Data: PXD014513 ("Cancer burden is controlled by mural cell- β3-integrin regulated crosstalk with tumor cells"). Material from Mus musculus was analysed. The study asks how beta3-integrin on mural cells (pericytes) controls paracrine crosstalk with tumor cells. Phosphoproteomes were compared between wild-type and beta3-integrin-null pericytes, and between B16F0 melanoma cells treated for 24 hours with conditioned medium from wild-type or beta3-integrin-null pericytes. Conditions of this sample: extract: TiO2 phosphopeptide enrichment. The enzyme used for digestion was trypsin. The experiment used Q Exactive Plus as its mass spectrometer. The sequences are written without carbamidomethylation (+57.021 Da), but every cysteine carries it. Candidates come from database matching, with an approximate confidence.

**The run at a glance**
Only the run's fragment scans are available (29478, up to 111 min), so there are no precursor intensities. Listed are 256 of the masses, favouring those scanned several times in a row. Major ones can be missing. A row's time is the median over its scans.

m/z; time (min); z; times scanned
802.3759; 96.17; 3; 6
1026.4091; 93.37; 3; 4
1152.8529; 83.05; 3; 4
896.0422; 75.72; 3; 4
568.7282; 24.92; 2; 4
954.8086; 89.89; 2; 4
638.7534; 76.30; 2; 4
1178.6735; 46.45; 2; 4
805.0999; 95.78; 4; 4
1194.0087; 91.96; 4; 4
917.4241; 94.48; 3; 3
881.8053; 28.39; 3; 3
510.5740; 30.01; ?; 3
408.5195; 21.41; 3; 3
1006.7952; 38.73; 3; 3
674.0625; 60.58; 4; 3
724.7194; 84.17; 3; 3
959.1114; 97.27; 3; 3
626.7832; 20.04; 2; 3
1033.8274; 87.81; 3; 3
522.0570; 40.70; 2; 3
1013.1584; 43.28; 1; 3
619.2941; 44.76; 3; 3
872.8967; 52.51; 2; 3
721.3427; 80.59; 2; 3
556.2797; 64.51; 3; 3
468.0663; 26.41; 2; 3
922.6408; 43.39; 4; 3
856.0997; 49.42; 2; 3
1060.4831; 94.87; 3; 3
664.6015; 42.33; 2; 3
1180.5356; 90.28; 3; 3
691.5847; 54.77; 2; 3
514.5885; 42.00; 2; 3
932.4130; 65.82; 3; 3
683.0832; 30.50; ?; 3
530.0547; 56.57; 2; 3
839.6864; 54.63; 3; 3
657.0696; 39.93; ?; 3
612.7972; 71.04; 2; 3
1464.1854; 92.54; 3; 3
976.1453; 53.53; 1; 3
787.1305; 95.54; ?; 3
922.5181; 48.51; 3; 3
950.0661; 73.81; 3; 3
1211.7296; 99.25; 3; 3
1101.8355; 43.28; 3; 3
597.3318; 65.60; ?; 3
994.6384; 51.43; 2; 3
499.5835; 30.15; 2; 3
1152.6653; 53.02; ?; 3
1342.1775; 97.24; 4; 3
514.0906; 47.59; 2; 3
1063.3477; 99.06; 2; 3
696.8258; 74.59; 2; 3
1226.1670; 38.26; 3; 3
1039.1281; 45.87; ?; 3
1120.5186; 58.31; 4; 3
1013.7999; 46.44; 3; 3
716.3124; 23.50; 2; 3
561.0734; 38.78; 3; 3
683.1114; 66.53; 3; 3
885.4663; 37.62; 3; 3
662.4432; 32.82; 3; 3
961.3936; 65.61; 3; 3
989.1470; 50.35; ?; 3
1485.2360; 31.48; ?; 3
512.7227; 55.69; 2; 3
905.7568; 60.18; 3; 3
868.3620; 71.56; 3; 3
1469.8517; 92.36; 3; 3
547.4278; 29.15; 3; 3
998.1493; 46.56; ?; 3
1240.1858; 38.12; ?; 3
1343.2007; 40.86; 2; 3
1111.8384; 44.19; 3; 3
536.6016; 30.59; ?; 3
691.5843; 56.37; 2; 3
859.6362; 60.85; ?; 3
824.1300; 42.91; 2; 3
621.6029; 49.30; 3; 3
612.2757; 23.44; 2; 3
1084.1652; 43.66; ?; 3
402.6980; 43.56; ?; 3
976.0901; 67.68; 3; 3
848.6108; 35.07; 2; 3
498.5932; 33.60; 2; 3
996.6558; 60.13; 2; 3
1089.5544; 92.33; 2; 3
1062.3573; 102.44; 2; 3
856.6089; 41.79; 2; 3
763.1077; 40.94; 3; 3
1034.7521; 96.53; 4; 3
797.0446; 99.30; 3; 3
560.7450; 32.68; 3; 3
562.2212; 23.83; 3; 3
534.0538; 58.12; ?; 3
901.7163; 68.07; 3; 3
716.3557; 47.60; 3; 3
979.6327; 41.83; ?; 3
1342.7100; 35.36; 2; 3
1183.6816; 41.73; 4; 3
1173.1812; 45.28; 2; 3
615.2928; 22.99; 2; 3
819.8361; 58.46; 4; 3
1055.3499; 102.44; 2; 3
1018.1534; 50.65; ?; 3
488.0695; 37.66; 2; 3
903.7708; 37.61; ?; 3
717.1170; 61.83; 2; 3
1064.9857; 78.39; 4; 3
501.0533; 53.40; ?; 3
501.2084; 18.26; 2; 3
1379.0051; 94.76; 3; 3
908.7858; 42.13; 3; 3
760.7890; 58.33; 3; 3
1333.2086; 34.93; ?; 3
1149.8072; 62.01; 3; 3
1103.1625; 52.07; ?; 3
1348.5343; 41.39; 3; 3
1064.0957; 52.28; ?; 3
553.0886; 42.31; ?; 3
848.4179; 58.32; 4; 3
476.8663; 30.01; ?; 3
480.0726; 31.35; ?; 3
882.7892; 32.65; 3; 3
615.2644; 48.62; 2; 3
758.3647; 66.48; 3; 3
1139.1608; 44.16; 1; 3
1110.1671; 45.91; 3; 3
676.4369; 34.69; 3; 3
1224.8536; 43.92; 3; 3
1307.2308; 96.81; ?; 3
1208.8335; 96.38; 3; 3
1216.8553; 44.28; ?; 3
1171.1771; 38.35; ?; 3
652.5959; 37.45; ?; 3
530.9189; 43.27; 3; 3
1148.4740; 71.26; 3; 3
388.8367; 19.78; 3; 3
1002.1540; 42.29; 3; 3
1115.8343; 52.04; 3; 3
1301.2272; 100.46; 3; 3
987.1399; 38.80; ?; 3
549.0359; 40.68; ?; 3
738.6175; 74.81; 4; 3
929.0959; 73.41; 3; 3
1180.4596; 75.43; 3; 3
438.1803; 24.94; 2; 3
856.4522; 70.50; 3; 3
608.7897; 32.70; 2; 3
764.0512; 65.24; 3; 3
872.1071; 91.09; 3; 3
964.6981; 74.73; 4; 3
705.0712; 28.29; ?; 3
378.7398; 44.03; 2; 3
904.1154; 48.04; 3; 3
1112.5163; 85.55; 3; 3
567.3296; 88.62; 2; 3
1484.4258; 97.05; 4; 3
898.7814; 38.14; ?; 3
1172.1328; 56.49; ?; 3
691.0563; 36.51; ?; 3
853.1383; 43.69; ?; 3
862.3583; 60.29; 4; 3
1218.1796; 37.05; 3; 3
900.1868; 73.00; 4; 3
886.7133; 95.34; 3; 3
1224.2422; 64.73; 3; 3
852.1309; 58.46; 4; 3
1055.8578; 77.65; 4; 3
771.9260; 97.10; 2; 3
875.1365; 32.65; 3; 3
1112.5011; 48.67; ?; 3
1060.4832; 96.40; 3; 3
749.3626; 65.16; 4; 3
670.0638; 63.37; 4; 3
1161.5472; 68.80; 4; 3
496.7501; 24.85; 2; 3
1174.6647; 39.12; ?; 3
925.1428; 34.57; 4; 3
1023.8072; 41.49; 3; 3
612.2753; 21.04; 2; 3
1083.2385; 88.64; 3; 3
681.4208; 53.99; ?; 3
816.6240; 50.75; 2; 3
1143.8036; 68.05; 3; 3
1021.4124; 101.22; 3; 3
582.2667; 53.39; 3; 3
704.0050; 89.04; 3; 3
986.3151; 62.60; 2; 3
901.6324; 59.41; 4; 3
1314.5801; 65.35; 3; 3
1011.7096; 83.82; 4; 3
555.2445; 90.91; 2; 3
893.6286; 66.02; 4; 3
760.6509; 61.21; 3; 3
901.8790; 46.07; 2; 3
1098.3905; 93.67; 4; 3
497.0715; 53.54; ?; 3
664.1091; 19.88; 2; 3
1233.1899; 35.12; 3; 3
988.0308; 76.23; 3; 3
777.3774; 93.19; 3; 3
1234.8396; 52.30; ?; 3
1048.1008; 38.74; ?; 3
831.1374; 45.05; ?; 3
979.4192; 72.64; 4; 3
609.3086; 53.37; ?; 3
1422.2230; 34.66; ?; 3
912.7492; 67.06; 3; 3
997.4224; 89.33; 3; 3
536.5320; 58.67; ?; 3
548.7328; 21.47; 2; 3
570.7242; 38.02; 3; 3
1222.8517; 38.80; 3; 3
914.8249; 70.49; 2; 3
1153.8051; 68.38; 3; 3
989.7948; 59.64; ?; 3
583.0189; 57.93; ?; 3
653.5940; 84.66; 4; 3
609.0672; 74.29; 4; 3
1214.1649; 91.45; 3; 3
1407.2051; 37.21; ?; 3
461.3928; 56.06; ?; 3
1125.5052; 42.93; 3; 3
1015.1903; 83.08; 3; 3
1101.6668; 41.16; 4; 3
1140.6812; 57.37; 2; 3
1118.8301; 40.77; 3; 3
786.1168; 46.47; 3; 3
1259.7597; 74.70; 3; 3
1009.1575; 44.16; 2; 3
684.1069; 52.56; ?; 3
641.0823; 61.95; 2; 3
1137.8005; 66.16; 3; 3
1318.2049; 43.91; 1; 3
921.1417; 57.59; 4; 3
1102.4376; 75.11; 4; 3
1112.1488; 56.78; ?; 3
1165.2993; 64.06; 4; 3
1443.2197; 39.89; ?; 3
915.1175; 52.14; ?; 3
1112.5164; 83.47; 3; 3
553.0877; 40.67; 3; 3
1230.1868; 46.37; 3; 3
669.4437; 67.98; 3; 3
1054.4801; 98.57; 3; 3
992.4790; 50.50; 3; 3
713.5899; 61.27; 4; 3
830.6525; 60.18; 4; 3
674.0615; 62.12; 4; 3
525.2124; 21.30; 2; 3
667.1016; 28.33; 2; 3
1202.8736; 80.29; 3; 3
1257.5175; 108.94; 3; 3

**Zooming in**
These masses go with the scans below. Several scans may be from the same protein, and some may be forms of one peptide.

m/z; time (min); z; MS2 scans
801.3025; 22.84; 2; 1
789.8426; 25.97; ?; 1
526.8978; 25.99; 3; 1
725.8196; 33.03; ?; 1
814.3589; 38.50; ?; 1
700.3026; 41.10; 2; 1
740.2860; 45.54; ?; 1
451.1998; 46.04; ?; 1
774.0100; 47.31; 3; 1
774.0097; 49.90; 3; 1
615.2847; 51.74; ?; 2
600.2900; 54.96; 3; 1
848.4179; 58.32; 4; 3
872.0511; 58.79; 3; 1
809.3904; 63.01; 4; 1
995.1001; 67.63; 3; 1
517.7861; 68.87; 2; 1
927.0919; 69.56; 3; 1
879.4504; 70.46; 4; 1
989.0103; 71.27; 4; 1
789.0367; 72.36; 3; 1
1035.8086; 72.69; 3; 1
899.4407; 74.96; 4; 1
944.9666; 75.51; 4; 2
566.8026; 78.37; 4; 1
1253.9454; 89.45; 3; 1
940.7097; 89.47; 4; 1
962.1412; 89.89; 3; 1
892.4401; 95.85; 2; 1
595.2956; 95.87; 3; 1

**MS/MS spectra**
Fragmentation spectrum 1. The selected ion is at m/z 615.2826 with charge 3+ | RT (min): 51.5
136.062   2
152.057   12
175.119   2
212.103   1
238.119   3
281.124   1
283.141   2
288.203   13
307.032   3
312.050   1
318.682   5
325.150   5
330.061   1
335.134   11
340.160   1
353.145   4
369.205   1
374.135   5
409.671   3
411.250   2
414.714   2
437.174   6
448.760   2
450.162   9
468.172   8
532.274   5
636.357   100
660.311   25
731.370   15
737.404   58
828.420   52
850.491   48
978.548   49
Matches:
#1 (-17.03)-QAS(+79.97)TDAGTAGALTPQHVR - 50%
#2 (-17.03)-QAST(+79.97)DAGTAGALTPQHVR - 35%
#3 (-17.03)-QASTDAGT(+79.97)AGALTPQHVR - 5%
Source protein: Transcriptional coactivator YAP1 (Yap1, P46938)
Labelled peaks for the first candidate: 175.119 [y1]; 411.250 [y3]; 636.357 [y5]; 318.682 [y5 2+]; 737.404 [y6]; 369.205 [y6 2+]; 850.491 [y7]; 978.548 [y9]; 353.145 [b4-H3PO4]; 468.172 [b5-H3PO4]

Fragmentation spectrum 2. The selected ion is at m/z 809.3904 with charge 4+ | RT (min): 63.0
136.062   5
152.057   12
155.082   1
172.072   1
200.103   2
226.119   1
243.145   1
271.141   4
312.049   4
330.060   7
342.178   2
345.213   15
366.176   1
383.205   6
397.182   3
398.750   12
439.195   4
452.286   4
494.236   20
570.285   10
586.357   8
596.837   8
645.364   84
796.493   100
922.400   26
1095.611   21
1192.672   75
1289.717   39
Matches:
#1 GAAAADLLSSS(+79.97)PESQHGGTQPPGGGQPLLQPTK - 50%
#2 GAAAADLLS(+79.97)SSPESQHGGTQPPGGGQPLLQPTK - 15%
#3 GAAAADLLSS(+79.97)SPESQHGGTQPPGGGQPLLQPTK - 10%
#4 GAAAADLLSSSPES(+79.97)QHGGTQPPGGGQPLLQPTK - 10%
Source protein: Tyrosine-protein phosphatase non-receptor type 23 (Ptpn23, Q6PB44)
Labelled peaks for the first candidate: 345.213 [y3]; 586.357 [y5]; 796.493 [y7]; 398.750 [y7 2+]; 1095.611 [y11]; 1192.672 [y12]; 596.837 [y12 2+]; 1289.717 [y13]; 645.364 [y13 2+]; 200.103 [b3]; 271.141 [b4]; 342.178 [b5]; 570.285 [b7]; 439.195 [b6-H2O]; 243.145 [a4]; 155.082 [int. PG]; 172.072 [int. GGG]; 226.119 [int. QP]; 366.176 [int. PPGGG]; 397.182 [int. PGGGQ]; 452.286 [int. QPLL]; 494.236 [int. PPGGGQ]

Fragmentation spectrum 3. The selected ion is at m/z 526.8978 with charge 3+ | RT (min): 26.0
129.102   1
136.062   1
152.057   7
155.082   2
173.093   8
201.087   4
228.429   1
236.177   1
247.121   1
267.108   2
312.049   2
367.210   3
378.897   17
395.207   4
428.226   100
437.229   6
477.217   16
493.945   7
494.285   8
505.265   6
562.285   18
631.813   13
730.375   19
Matches:
#1 AEGSLHSS(+79.97)PAGPSSSK - 55%
#2 AEGS(+79.97)LHSSPAGPSSSK - 15%
#3 AEGSLHS(+79.97)SPAGPSSSK - 15%
Source protein: Zinc finger CCCH domain-containing protein 4 (Zc3h4, Q6ZPZ3)
Labelled peaks for the first candidate: 505.265 [y5]; 562.285 [y6]; 730.375 [y8]; 201.087 [b2]; 129.102 [y1-H2O]; 173.093 [a2]; 395.207 [int. GSLH]

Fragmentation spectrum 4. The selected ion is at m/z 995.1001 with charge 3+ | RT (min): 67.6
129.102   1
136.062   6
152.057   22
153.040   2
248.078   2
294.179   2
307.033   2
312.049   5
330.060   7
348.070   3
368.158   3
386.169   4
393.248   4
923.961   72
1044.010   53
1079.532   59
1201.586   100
Matches:
#1 TGTGS(+79.97)PFAGNS(+79.97)PAREGEQDAGSLKDVFK - 50%
#2 TGT(+79.97)GSPFAGNS(+79.97)PAREGEQDAGSLKDVFK - 5%
Source protein: Zinc finger CCCH domain-containing protein 4 (Zc3h4, Q6ZPZ3), if the peptide is right
Labelled peaks for the first candidate: 294.179 [y2]; 393.248 [y3]; 923.961 [y17 2+]; 129.102 [y1-H2O]; 1044.010 [y20-H3PO4 2+]; 1079.532 [y21-H3PO4 2+]; 1201.586 [y23-H3PO4 2+]; 386.169 [b5-H3PO4]

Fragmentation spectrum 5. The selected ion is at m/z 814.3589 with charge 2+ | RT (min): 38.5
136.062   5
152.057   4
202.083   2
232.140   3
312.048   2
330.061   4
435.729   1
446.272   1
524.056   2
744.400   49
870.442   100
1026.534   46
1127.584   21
Matches:
#1 NSSNTGVGS(+79.97)PSNTIGR - 90%
Source protein: CLIP-associating protein 1 (Clasp1, Q80TV8)
Labelled peaks: 232.140 [y2]; 446.272 [y4]; 744.400 [y7]; 202.083 [b2]; 870.442 [y9-H3PO4]; 435.729 [y9-H3PO4 2+]; 1026.534 [y11-H3PO4]; 1127.584 [y12-H3PO4]

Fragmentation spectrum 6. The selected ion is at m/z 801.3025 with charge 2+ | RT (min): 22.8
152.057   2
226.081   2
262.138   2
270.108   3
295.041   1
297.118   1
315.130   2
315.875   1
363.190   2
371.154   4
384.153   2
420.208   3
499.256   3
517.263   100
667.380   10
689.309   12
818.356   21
Matches:
#1 SSS(+79.97)AENQEGDPGTDK - 40%
#2 SS(+79.97)SAENQEGDPGTDK - 35%
#3 S(+79.97)SSAENQEGDPGTDK - 25%
Source protein: Nuclear receptor binding SET domain protein 2 (Nsd2, D3Z3E0)
Labelled peaks for the first candidate: 262.138 [y2]; 363.190 [y3]; 420.208 [y4]; 517.263 [y5]; 689.309 [y7]; 818.356 [y8]; 499.256 [y5-H2O]; 315.130 [b4-H3PO4]; 270.108 [int. GDP]; 371.154 [int. DPGT]

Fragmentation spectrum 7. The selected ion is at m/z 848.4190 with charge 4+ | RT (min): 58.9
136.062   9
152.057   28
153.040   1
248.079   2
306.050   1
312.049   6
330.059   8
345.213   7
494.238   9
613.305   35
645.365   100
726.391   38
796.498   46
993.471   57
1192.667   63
Matches:
#1 RGAAAADLLSSS(+79.97)PESQHGGTQPPGGGQPLLQPTK - 35%
#2 RGAAAADLLS(+79.97)SSPESQHGGTQPPGGGQPLLQPTK - 10%
#3 RGAAAADLLSS(+79.97)SPESQHGGTQPPGGGQPLLQPTK - 5%
#4 RGAAAADLLSSSPES(+79.97)QHGGTQPPGGGQPLLQPTK - 5%
Source protein: Tyrosine-protein phosphatase non-receptor type 23 (Ptpn23, Q6PB44), if the peptide is right
Labelled peaks for the first candidate: 345.213 [y3]; 796.498 [y7]; 1192.667 [y12]; 645.365 [y13 2+]; 613.305 [b7]; 726.391 [b8]; 494.238 [int. PPGGGQ]

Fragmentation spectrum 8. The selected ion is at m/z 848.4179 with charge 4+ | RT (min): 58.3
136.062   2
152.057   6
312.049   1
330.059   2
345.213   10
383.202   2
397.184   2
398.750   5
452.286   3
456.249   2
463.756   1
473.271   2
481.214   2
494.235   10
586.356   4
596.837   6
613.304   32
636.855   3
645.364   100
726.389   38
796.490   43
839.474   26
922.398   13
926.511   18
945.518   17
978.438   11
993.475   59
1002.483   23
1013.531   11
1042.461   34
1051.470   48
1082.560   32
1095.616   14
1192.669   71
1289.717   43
Matches:
#1 RGAAAADLLSSS(+79.97)PESQHGGTQPPGGGQPLLQPTK - 75%
#2 RGAAAADLLSSSPES(+79.97)QHGGTQPPGGGQPLLQPTK - 10%
Source protein: Tyrosine-protein phosphatase non-receptor type 23 (Ptpn23, Q6PB44)
Labelled peaks for the first candidate: 345.213 [y3]; 473.271 [y4]; 586.356 [y5]; 796.490 [y7]; 398.750 [y7 2+]; 1095.616 [y11]; 1192.669 [y12]; 596.837 [y12 2+]; 1289.717 [y13]; 645.364 [y13 2+]; 613.304 [b7]; 726.389 [b8]; 839.474 [b9]; 926.511 [b10]; 463.756 [b10 2+]; 1013.531 [b11]; 1051.470 [b21 2+]; 456.249 [y4-NH3]; 636.855 [y13-NH3 2+]; 1082.560 [b12-H3PO4]; 978.438 [b20-H2O 2+]; 1002.483 [b21-H3PO4 2+]; 1042.461 [b21-H2O 2+]; 397.184 [int. PGGGQ]; 452.286 [int. QPLL]; 494.235 [int. PPGGGQ]

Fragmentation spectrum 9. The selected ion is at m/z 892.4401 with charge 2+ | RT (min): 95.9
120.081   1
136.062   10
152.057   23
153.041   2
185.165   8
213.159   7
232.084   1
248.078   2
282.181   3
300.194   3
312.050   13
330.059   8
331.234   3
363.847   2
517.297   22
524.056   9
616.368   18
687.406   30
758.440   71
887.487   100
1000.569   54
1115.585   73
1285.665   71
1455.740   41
Matches:
#1 VLSTS(+79.97)TDLEAAVADALK - 50%
#2 VLSTST(+79.97)DLEAAVADALK - 20%
#3 VLST(+79.97)STDLEAAVADALK - 15%
#4 VLS(+79.97)TSTDLEAAVADALK - 10%
Source protein: CLIP-associating protein 1 (Clasp1, Q80TV8)
Labelled peaks for the first candidate: 331.234 [y3]; 517.297 [y5]; 616.368 [y6]; 687.406 [y7]; 758.440 [y8]; 887.487 [y9]; 1000.569 [y10]; 1115.585 [y11]; 213.159 [b2]; 300.194 [b3]; 1285.665 [y13-H3PO4]; 282.181 [b3-H2O]; 185.165 [a2]

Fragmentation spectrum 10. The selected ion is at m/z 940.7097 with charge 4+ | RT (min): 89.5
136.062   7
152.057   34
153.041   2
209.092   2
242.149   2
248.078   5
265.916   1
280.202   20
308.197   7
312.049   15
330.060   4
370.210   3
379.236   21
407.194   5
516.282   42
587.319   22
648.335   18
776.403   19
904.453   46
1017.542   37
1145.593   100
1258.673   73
Matches:
#1 (-17.03)-QPPPLAPQS(+79.97)PQGGVLGGGSSNQQQQIQLQQLQMEK - 65%
#2 (-17.03)-QPPPLAPQSPQGGVLGGGS(+79.97)SNQQQQIQLQQLQMEK - 10%
#3 (-17.03)-QPPPLAPQSPQGGVLGGGSS(+79.97)NQQQQIQLQQLQMEK - 10%
Source protein: Transcriptional coactivator YAP1 (Yap1, P46938)
Labelled peaks for the first candidate: 407.194 [y3]; 648.335 [y5]; 776.403 [y6]; 904.453 [y7]; 1017.542 [y8]; 1145.593 [y9]; 1258.673 [y10]; 209.092 [b2]; 516.282 [b5]; 587.319 [b6]; 242.149 [int. QI]; 308.197 [int. PPL]; 370.210 [int. QQI]; 379.236 [int. PPLA]

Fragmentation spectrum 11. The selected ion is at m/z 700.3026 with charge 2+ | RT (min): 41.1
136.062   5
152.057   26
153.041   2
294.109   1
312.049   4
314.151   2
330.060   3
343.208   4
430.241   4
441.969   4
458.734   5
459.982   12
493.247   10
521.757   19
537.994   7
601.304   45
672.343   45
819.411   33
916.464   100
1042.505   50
Matches:
#1 TGTGS(+79.97)PFAGNSPAR - 99%
Source protein: Zinc finger CCCH domain-containing protein 4 (Zc3h4, Q6ZPZ3)
Labelled peaks: 343.208 [y3]; 430.241 [y4]; 601.304 [y6]; 672.343 [y7]; 819.411 [y8]; 916.464 [y9]; 458.734 [y9 2+]; 493.247 [y10-H3PO4 2+]; 1042.505 [y11-H3PO4]; 521.757 [y11-H3PO4 2+]

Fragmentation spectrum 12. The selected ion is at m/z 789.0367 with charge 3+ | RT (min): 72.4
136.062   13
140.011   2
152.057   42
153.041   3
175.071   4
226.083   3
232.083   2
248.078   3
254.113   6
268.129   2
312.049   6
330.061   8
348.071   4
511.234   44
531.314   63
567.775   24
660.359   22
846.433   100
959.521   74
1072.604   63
Matches:
#1 SSS(+79.97)PSASLTEHELLWEPTSVK - 50%
#2 SSSPS(+79.97)ASLTEHELLWEPTSVK - 15%
#3 SSSPSAS(+79.97)LTEHELLWEPTSVK - 15%
#4 SSSPSASLT(+79.97)EHELLWEPTSVK - 5%
Source protein: Nuclear receptor binding SET domain protein 2 (Nsd2, D3Z3E0)
Labelled peaks for the first candidate: 531.314 [y5]; 660.359 [y6]; 846.433 [y7]; 959.521 [y8]; 1072.604 [y9]; 175.071 [b2]

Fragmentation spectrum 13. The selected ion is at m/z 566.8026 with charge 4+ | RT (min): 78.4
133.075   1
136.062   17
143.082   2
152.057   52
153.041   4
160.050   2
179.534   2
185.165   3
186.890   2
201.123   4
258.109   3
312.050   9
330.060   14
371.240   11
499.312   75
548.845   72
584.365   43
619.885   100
Matches:
#1 VLS(+79.97)TSTDLEAAVADALKKPVR - 35%
#2 VLSTS(+79.97)TDLEAAVADALKKPVR - 30%
#3 VLSTST(+79.97)DLEAAVADALKKPVR - 10%
#4 VLST(+79.97)STDLEAAVADALKKPVR - 10%
Source protein: CLIP-associating protein 1 (Clasp1, Q80TV8)
Labelled peaks for the first candidate: 371.240 [y3]; 499.312 [y9 2+]; 548.845 [y10 2+]; 584.365 [y11 2+]; 619.885 [y12 2+]; 185.165 [a2]; 143.082 [int. AA]; 258.109 [int. ADA]

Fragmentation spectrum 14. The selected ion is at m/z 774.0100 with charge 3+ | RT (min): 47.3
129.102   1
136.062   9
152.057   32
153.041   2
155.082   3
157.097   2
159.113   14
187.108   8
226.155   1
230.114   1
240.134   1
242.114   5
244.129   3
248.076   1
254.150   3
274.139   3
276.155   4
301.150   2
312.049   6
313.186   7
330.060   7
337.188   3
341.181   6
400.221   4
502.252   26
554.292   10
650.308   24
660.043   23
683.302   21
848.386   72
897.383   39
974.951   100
Matches:
#1 SVSPGVTQAVVEEHCAS(+79.97)PEEK - 90%
Source protein: Microtubule-associated protein 1B (Map1b, P14873)
Labelled peaks: 276.155 [y2]; 502.252 [y4]; 187.108 [b2]; 274.139 [b3]; 129.102 [y1-H2O]; 848.386 [y15-H3PO4 2+]; 974.951 [y18-H3PO4 2+]; 159.113 [a2]; 155.082 [int. PG]; 157.097 [int. GV]; 230.114 [int. TQ]; 242.114 [int. SPG]; 254.150 [int. PGV]; 301.150 [int. TQA]; 341.181 [int. VSPG]; 400.221 [int. VTQA]; 554.292 [int. PGVTQA]

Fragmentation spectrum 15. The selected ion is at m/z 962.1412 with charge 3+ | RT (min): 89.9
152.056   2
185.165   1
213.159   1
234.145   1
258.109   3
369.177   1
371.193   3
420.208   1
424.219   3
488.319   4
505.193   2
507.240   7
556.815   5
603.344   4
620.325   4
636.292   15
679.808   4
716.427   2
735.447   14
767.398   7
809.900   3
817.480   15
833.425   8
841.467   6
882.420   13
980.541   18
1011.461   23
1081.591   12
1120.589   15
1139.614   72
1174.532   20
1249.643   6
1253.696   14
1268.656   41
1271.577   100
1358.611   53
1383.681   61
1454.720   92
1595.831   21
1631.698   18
Matches:
#1 VLS(+79.97)PLRSPPLLGSESPYEDFLSADSK - 75%
#2 VLSPLRS(+79.97)PPLLGSESPYEDFLSADSK - 20%
Source protein: Microtubule-associated protein 1B (Map1b, P14873)
Labelled peaks for the first candidate: 234.145 [y2]; 420.208 [y4]; 507.240 [y5]; 620.325 [y6]; 767.398 [y7]; 882.420 [y8]; 1011.461 [y9]; 1174.532 [y10]; 1271.577 [y11]; 636.292 [y11 2+]; 1358.611 [y12]; 679.808 [y12 2+]; 1631.698 [y15]; 213.159 [b2]; 833.425 [b7]; 1253.696 [b11]; 735.447 [b7-H3PO4]; 1595.831 [b15-H2O]; 185.165 [a2]; 505.193 [int. PYED]

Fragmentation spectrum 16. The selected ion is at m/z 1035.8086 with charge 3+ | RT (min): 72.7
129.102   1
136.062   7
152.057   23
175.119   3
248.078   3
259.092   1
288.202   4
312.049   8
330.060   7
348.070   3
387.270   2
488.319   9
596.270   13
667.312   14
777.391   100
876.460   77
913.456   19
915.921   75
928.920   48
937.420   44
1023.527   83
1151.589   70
Matches:
#1 KAETPASVEETEEDLS(+79.97)GTQFVCETVIR - 70%
#2 KAETPASVEET(+79.97)EEDLSGTQFVCETVIR - 10%
Source protein: Next to BRCA1 gene 1 protein (Nbr1, P97432), if the peptide is right
Labelled peaks for the first candidate: 175.119 [y1]; 288.202 [y2]; 387.270 [y3]; 488.319 [y4]; 777.391 [y6]; 876.460 [y7]; 1023.527 [y8]; 1151.589 [y9]; 913.456 [b9]; 928.920 [b18-H3PO4 2+]; 259.092 [int. EE]

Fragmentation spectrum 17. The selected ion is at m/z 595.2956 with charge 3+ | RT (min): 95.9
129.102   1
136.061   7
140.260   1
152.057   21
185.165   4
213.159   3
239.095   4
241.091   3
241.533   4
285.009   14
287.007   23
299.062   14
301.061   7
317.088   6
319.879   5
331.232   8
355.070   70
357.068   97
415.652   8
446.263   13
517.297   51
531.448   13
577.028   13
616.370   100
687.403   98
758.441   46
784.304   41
Matches:
#1 VLS(+79.97)TSTDLEAAVADALK - 45%
#2 VLSTS(+79.97)TDLEAAVADALK - 25%
#3 VLST(+79.97)STDLEAAVADALK - 15%
#4 VLSTST(+79.97)DLEAAVADALK - 10%
Source protein: CLIP-associating protein 1 (Clasp1, Q80TV8)
Labelled peaks for the first candidate: 331.232 [y3]; 446.263 [y4]; 517.297 [y5]; 616.370 [y6]; 687.403 [y7]; 758.441 [y8]; 213.159 [b2]; 784.304 [b7]; 129.102 [y1-H2O]; 185.165 [a2]

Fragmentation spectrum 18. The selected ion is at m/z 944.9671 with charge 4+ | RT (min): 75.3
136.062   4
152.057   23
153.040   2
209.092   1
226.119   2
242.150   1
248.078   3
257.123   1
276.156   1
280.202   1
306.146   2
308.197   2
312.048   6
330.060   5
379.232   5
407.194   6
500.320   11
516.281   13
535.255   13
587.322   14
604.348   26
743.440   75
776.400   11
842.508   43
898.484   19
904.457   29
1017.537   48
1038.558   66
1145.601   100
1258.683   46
Matches:
#1 QPPPLAPQS(+79.97)PQGGVLGGGSSNQQQQIQLQQLQMEK - 75%
#2 QPPPLAPQSPQGGVLGGGS(+79.97)SNQQQQIQLQQLQMEK - 10%
#3 QPPPLAPQSPQGGVLGGGSS(+79.97)NQQQQIQLQQLQMEK - 10%
Source protein: Transcriptional coactivator YAP1 (Yap1, P46938)
Labelled peaks for the first candidate: 276.156 [y2]; 407.194 [y3]; 535.255 [y4]; 776.400 [y6]; 904.457 [y7]; 1017.537 [y8]; 1145.601 [y9]; 1258.683 [y10]; 226.119 [b2]; 604.348 [b6]; 209.092 [b2-NH3]; 306.146 [b3-NH3]; 516.281 [b5-NH3]; 587.322 [b6-NH3]; 898.484 [b9-H3PO4]; 242.150 [int. QI]; 257.123 [int. QQ]; 308.197 [int. PPL]; 379.232 [int. PPLA]

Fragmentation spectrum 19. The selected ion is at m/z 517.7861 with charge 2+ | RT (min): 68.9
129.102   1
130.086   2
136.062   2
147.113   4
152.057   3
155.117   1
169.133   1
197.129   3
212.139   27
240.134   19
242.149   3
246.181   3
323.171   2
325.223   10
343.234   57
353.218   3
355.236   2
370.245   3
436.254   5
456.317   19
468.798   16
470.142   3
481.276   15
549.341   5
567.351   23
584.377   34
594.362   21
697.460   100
Matches:
#1 GS(+79.97)LLQIPVK - 99%
Source protein: Anion exchange protein (Slc4a7, I1VGT4)
Labelled peaks: 147.113 [y1]; 246.181 [y2]; 343.234 [y3]; 456.317 [y4]; 584.377 [y5]; 697.460 [y6]; 129.102 [y1-H2O]; 130.086 [y1-NH3]; 325.223 [y3-H2O]; 567.351 [y5-NH3]; 240.134 [b3-H3PO4]; 353.218 [b4-H3PO4]; 481.276 [b5-H3PO4]; 594.362 [b6-H3PO4]; 468.798 [prec-H3PO4 2+]; 169.133 [int. PV-CO]; 197.129 [int. PV]; 242.149 [int. LQ]; 355.236 [int. LLQ]

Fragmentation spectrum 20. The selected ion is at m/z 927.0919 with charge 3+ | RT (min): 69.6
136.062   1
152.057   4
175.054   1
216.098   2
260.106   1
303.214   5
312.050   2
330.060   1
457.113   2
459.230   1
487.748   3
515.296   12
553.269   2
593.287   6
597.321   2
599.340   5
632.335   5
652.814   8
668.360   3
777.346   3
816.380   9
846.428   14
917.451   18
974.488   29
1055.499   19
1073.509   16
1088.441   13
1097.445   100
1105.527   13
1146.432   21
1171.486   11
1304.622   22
Matches:
#1 SQLPTLEQDGGTPNAVSS(+79.97)PGMSQELR - 50%
#2 SQLPTLEQDGGTPNAVS(+79.97)SPGMSQELR - 10%
Source protein: Transcriptional coactivator YAP1 (Yap1, P46938), if the peptide is right
Labelled peaks for the first candidate: 632.335 [y5]; 917.451 [y8]; 459.230 [y8 2+]; 1171.486 [y10]; 216.098 [b2]; 1073.509 [y10-H3PO4]

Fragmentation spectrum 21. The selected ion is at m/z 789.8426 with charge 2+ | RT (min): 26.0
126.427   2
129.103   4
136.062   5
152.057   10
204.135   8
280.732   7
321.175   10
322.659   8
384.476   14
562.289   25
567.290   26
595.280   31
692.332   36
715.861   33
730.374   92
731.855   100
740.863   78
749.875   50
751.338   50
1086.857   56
Matches:
#1 AEGSLHSS(+79.97)PAGPSSSK - 75%
#2 AEGSLHS(+79.97)SPAGPSSSK - 15%
Source protein: Zinc finger CCCH domain-containing protein 4 (Zc3h4, Q6ZPZ3)
Labelled peaks for the first candidate: 321.175 [y3]; 562.289 [y6]; 730.374 [y8]; 595.280 [b6]; 129.103 [y1-H2O]; 751.338 [b8-H3PO4]; 567.290 [a6]; 740.863 [prec-H3PO4 2+]

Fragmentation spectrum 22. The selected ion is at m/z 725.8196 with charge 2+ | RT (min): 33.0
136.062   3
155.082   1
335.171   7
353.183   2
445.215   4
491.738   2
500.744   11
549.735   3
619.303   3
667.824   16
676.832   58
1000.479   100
Matches:
#1 PGPTPSGTNVGSS(+79.97)GR - 20%
#2 PGPTPSGTNVGS(+79.97)SGR - 20%
#3 PGPTPS(+79.97)GTNVGSSGR - 15%
Source protein: Protein transport protein Sec61 subunit beta (Sec61b, Q9CQS8), if the peptide is right
Labelled peaks for the first candidate: 549.735 [y11 2+]; 155.082 [b2]; 353.183 [b4]; 445.215 [y5-H3PO4]; 1000.479 [y11-H3PO4]; 500.744 [y11-H3PO4 2+]; 335.171 [b4-H2O]; 676.832 [prec-H3PO4 2+]

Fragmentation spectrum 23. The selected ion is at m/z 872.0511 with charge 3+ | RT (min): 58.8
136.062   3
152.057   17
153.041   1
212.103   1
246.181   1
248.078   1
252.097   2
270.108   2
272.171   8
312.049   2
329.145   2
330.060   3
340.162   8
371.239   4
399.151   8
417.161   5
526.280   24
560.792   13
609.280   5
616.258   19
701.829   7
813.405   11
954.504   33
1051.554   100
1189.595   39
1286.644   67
Matches:
#1 (+42.01)-ASSEQAEQPNQPSS(+79.97)PPGSENVVPR - 85%
Source protein: Peroxisomal membrane protein PEX14 (Pex14, Q9R0A0)
Labelled peaks: 272.171 [y2]; 371.239 [y3]; 954.504 [y9]; 1051.554 [y10]; 526.280 [y10 2+]; 701.829 [y13 2+]; 417.161 [b4]; 616.258 [b6]; 560.792 [y11-H3PO4 2+]; 270.108 [b3-H2O]; 399.151 [b4-H2O]; 212.103 [int. PN]; 329.145 [int. EQA]; 340.162 [int. QPN]

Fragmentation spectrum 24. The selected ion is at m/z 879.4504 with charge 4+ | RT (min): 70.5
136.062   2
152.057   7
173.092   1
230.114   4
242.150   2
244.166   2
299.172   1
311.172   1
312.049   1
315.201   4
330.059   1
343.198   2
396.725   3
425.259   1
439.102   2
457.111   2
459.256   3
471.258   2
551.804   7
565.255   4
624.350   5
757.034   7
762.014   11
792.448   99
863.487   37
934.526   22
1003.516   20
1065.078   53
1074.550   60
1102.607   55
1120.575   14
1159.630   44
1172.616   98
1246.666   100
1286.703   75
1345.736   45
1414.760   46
Matches:
#1 AHSSPASLQLGAVS(+79.97)PGTLTASGVVSGPAAAPAAQHLR - 70%
#2 AHSS(+79.97)PASLQLGAVSPGTLTASGVVSGPAAAPAAQHLR - 10%
Source protein: Transcriptional coactivator YAP1 (Yap1, P46938), if the peptide is right
Labelled peaks for the first candidate: 425.259 [y3]; 624.350 [y5]; 792.448 [y7]; 396.725 [y7 2+]; 863.487 [y8]; 934.526 [y9]; 1102.607 [y11]; 551.804 [y11 2+]; 1159.630 [y12]; 1246.666 [y13]; 1345.736 [y14]; 1065.078 [y23 2+]; 1120.575 [b12]; 459.256 [y9-NH3 2+]; 173.092 [int. TA]; 242.150 [int. LQ]; 299.172 [int. QLG]; 311.172 [int. PAAA]; 343.198 [int. SGVV]

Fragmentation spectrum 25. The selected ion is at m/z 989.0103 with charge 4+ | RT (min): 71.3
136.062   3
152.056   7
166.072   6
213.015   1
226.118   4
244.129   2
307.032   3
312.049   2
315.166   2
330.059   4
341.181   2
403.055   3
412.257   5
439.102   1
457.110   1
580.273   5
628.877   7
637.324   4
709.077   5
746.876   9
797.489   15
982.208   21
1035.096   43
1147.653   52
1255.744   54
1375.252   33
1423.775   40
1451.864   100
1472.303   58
Matches:
#1 ATAAPT(+79.97)AASSTPPPEGATPQPGVHNLPVPTLFGTVKPAPK - 35%
#2 ATAAPTAAS(+79.97)STPPPEGATPQPGVHNLPVPTLFGTVKPAPK - 25%
#3 ATAAPTAASST(+79.97)PPPEGATPQPGVHNLPVPTLFGTVKPAPK - 15%
#4 ATAAPTAASS(+79.97)TPPPEGATPQPGVHNLPVPTLFGTVKPAPK - 15%
Source protein: Zinc finger CCCH domain-containing protein 4 (Zc3h4, Q6ZPZ3)
Labelled peaks for the first candidate: 412.257 [y4]; 797.489 [y8]; 1255.744 [y12]; 1451.864 [y14]; 1035.096 [y20 2+]; 1147.653 [y22 2+]; 1375.252 [y27 2+]; 1423.775 [y28 2+]; 1472.303 [y29 2+]; 244.129 [b3]; 315.166 [b4]; 226.118 [b3-H2O]; 637.324 [b8-H3PO4]; 341.181 [int. TAAP]

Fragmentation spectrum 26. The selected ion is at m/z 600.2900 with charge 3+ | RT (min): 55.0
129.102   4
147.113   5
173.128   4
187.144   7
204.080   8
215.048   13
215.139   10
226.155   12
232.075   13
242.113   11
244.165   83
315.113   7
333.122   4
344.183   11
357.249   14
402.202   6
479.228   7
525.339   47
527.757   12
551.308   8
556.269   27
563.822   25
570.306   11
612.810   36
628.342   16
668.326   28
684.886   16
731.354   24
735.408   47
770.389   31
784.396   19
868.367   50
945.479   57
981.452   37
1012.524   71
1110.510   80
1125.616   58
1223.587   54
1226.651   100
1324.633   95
Matches:
#1 ACTLELGPHQS(+79.97)PALPK - 99%
Source protein: FERM, ARHGEF and pleckstrin domain-containing protein 1 (Farp1, F8VPU2)
Labelled peaks: 147.113 [y1]; 244.165 [y2]; 357.249 [y3]; 525.339 [y5]; 479.228 [y8 2+]; 527.757 [y9 2+]; 556.269 [y10 2+]; 612.810 [y11 2+]; 784.396 [y14 2+]; 232.075 [b2]; 333.122 [b3]; 129.102 [y1-H2O]; 226.155 [y2-H2O]; 563.822 [y11-H3PO4 2+]; 628.342 [y12-H3PO4 2+]; 668.326 [y12-H2O 2+]; 684.886 [y13-H3PO4 2+]; 735.408 [y14-H3PO4 2+]; 315.113 [b3-H2O]; 204.080 [a2]; 344.183 [int. TLE]

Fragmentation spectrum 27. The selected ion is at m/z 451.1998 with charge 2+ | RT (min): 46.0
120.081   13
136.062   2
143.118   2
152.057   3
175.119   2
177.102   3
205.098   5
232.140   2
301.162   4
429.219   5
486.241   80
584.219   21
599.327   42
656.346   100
Matches:
#1 FGLGQS(+79.97)GR - 99%
Source protein: CLIP-associating protein 1 (Clasp1, Q80TV8)
Labelled peaks: 175.119 [y1]; 232.140 [y2]; 584.219 [y5]; 205.098 [b2]; 301.162 [y3-H3PO4]; 429.219 [y4-H3PO4]; 599.327 [y6-H3PO4]; 656.346 [y7-H3PO4]; 486.241 [b5-NH3]; 177.102 [a2]; 120.081 [imm. F]

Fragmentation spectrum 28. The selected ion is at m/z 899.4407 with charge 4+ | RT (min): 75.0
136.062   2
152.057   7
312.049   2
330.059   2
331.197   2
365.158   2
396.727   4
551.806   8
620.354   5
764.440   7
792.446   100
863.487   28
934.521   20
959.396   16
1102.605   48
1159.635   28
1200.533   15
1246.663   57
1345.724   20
Matches:
#1 AHSS(+79.97)PASLQLGAVS(+79.97)PGTLTASGVVSGPAAAPAAQHLR - 40%
#2 AHSS(+79.97)PASLQLGAVSPGTLTAS(+79.97)GVVSGPAAAPAAQHLR - 10%
#3 AHS(+79.97)SPASLQLGAVS(+79.97)PGTLTASGVVSGPAAAPAAQHLR - 10%
#4 AHSSPAS(+79.97)LQLGAVS(+79.97)PGTLTASGVVSGPAAAPAAQHLR - 5%
Source protein: Transcriptional coactivator YAP1 (Yap1, P46938), if the peptide is right
Labelled peaks for the first candidate: 792.446 [y7]; 396.727 [y7 2+]; 863.487 [y8]; 934.521 [y9]; 1102.605 [y11]; 551.806 [y11 2+]; 1159.635 [y12]; 1246.663 [y13]; 1345.724 [y14]; 959.396 [b9]; 1200.533 [b12]; 365.158 [b4-H3PO4]

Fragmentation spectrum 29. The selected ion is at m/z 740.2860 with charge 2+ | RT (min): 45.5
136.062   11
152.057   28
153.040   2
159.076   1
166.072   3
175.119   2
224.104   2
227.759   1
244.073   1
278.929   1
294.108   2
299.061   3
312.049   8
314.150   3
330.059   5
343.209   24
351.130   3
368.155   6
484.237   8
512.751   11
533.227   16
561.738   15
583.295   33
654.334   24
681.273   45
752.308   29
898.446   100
Compared with scan 11, this peptide measures about 79.97 Da heavier. Recurring here: that scan's y3. Shifted by that mass: scan 11's y6 to 681.273, y7 to 752.308.
Matches:
#1 TGTGS(+79.97)PFAGNS(+79.97)PAR - 98%
Source protein: Zinc finger CCCH domain-containing protein 4 (Zc3h4, Q6ZPZ3)
Labelled peaks: 175.119 [y1]; 343.209 [y3]; 681.273 [y6]; 752.308 [y7]; 159.076 [b2]; 583.295 [y6-H3PO4]; 654.334 [y7-H3PO4]; 898.446 [y9-H3PO4]; 533.227 [y10-H3PO4 2+]; 561.738 [y11-H3PO4 2+]

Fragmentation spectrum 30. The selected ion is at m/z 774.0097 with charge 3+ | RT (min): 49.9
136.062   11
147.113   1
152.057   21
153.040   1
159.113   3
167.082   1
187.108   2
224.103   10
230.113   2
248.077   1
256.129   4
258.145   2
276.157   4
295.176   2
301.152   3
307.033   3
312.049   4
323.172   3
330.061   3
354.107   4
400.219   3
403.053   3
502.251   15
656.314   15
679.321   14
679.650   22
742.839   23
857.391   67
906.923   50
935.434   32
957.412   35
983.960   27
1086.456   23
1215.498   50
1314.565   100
Same precursor as scan 14, but 3 min later. A modification may sit on another residue here, which would move the fragments between the two sites. The peaks in common include that scan's b2, y2 and y4.
Matches:
#1 SVS(+79.97)PGVTQAVVEEHCASPEEK - 95%
Source protein: Microtubule-associated protein 1B (Map1b, P14873)
Labelled peaks: 147.113 [y1]; 276.157 [y2]; 502.251 [y4]; 957.412 [y8]; 1086.456 [y9]; 1215.498 [y10]; 1314.565 [y11]; 742.839 [y13 2+]; 857.391 [y15 2+]; 906.923 [y16 2+]; 935.434 [y17 2+]; 983.960 [y18 2+]; 656.314 [y18 3+]; 187.108 [b2]; 354.107 [b3]; 258.145 [y2-H2O]; 256.129 [b3-H3PO4]; 159.113 [a2]; 230.113 [int. TQ]; 301.152 [int. TQA]; 400.219 [int. VTQA]

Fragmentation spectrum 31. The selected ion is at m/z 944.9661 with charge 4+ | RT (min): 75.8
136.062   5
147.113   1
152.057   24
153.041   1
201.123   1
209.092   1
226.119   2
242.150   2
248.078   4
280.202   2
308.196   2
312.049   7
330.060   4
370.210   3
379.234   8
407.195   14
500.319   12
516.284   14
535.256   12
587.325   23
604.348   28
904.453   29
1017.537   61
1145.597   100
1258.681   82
Matches:
#1 QPPPLAPQS(+79.97)PQGGVLGGGSSNQQQQIQLQQLQMEK - 60%
#2 QPPPLAPQSPQGGVLGGGS(+79.97)SNQQQQIQLQQLQMEK - 15%
#3 QPPPLAPQSPQGGVLGGGSS(+79.97)NQQQQIQLQQLQMEK - 15%
Source protein: Transcriptional coactivator YAP1 (Yap1, P46938)
Labelled peaks for the first candidate: 147.113 [y1]; 407.195 [y3]; 535.256 [y4]; 904.453 [y7]; 1017.537 [y8]; 1145.597 [y9]; 1258.681 [y10]; 226.119 [b2]; 604.348 [b6]; 209.092 [b2-NH3]; 516.284 [b5-NH3]; 242.150 [int. QI]; 308.196 [int. PPL]; 370.210 [int. QQI]; 379.234 [int. PPLA]

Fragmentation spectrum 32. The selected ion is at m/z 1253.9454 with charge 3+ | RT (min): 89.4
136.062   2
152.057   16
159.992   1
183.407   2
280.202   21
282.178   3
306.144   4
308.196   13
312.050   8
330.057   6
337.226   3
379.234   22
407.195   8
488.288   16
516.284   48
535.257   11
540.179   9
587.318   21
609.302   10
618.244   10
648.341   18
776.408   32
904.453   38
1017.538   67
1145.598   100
Matches:
#1 (-17.03)-QPPPLAPQS(+79.97)PQGGVLGGGSSNQQQQIQLQQLQMEK - 70%
#2 (-17.03)-QPPPLAPQSPQGGVLGGGSS(+79.97)NQQQQIQLQQLQMEK - 10%
#3 (-17.03)-QPPPLAPQSPQGGVLGGGS(+79.97)SNQQQQIQLQQLQMEK - 10%
Source protein: Transcriptional coactivator YAP1 (Yap1, P46938)
Labelled peaks for the first candidate: 407.195 [y3]; 535.257 [y4]; 648.341 [y5]; 776.408 [y6]; 904.453 [y7]; 1017.538 [y8]; 1145.598 [y9]; 306.144 [b3]; 516.284 [b5]; 587.318 [b6]; 488.288 [a5]; 308.196 [int. PPL]; 379.234 [int. PPLA]

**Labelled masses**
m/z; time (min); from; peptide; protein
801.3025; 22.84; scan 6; SSS(+79.97)AENQEGDPGTDK (site uncertain); Nsd2
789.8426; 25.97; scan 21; AEGSLHSS(+79.97)PAGPSSSK (site uncertain); Zc3h4
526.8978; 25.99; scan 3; AEGSLHSS(+79.97)PAGPSSSK (site uncertain); Zc3h4
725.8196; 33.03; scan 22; PGPTPSGTNVGSS(+79.97)GR (only a guess); Sec61b, if the peptide is right
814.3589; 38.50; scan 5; NSSNTGVGS(+79.97)PSNTIGR; Clasp1
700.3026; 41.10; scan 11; TGTGS(+79.97)PFAGNSPAR; Zc3h4
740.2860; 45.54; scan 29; TGTGS(+79.97)PFAGNS(+79.97)PAR; Zc3h4
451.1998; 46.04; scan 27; FGLGQS(+79.97)GR; Clasp1
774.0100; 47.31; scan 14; SVSPGVTQAVVEEHCAS(+79.97)PEEK; Map1b
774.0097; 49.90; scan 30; SVS(+79.97)PGVTQAVVEEHCASPEEK; Map1b
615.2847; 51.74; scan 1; (-17.03)-QAS(+79.97)TDAGTAGALTPQHVR (site uncertain); Yap1
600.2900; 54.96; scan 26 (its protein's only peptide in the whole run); ACTLELGPHQS(+79.97)PALPK; Farp1 (rests on one peptide)
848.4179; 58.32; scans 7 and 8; RGAAAADLLSSS(+79.97)PESQHGGTQPPGGGQPLLQPTK (site uncertain); Ptpn23
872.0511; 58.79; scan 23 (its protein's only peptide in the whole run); (+42.01)-ASSEQAEQPNQPSS(+79.97)PPGSENVVPR; Pex14 (rests on one peptide)
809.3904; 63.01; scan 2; GAAAADLLSSS(+79.97)PESQHGGTQPPGGGQPLLQPTK (site uncertain); Ptpn23
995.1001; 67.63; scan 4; TGTGS(+79.97)PFAGNS(+79.97)PAREGEQDAGSLKDVFK (only a guess); Zc3h4, if the peptide is right
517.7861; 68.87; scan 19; GS(+79.97)LLQIPVK; Slc4a7
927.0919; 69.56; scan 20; SQLPTLEQDGGTPNAVSS(+79.97)PGMSQELR (uncertain); Yap1, if the peptide is right
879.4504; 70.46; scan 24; AHSSPASLQLGAVS(+79.97)PGTLTASGVVSGPAAAPAAQHLR (uncertain); Yap1, if the peptide is right
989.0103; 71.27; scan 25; ATAAPT(+79.97)AASSTPPPEGATPQPGVHNLPVPTLFGTVKPAPK (site uncertain); Zc3h4
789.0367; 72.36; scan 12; SSS(+79.97)PSASLTEHELLWEPTSVK (site uncertain); Nsd2
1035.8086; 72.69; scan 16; KAETPASVEETEEDLS(+79.97)GTQFVCETVIR (uncertain); Nbr1, if the peptide is right
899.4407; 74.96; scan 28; AHSS(+79.97)PASLQLGAVS(+79.97)PGTLTASGVVSGPAAAPAAQHLR (only a guess); Yap1, if the peptide is right
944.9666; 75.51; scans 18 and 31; QPPPLAPQS(+79.97)PQGGVLGGGSSNQQQQIQLQQLQMEK (site uncertain); Yap1
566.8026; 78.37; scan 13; VLS(+79.97)TSTDLEAAVADALKKPVR (site uncertain); Clasp1
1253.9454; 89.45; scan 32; (-17.03)-QPPPLAPQS(+79.97)PQGGVLGGGSSNQQQQIQLQQLQMEK (site uncertain); Yap1
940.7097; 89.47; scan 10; (-17.03)-QPPPLAPQS(+79.97)PQGGVLGGGSSNQQQQIQLQQLQMEK (site uncertain); Yap1
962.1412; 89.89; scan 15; VLS(+79.97)PLRSPPLLGSESPYEDFLSADSK (site uncertain); Map1b
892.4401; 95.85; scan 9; VLSTS(+79.97)TDLEAAVADALK (site uncertain); Clasp1
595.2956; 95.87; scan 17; VLS(+79.97)TSTDLEAAVADALK (site uncertain); Clasp1

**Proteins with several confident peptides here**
- Scans 1, 10, 18, 31 and 32: 2 peptides of Transcriptional coactivator YAP1 (Yap1, P46938). These scans cover residues 92-109 and 266-300 of its 488 residues. Scans 20, 24 and 28 may belong here too.
- Scans 2 and 8: 2 peptides of Tyrosine-protein phosphatase non-receptor type 23 (Ptpn23, Q6PB44). These scans cover residues 1168-1201 of its 1692 residues. Scan 7 may belong here too.
- Scans 3, 11, 21, 25 and 29: 3 peptides of Zinc finger CCCH domain-containing protein 4 (Zc3h4, Q6ZPZ3). These scans cover residues 910-925 and 1226-1279 of its 1304 residues. Scan 4 may belong here too.
- Scans 5, 9, 13, 17 and 27: 4 peptides of CLIP-associating protein 1 (Clasp1, Q80TV8). These scans cover residues 773-780, 790-810 and 1080-1095 of its 1535 residues.
- Scans 6 and 12: 2 peptides of Nuclear receptor binding SET domain protein 2 (Nsd2, D3Z3E0). These scans cover residues 406-420 and 616-636 of its 647 residues.
- Scans 14, 15 and 30: 2 peptides of Microtubule-associated protein 1B (Map1b, P14873). These scans cover residues 1291-1311 and 1389-1414 of its 2464 residues.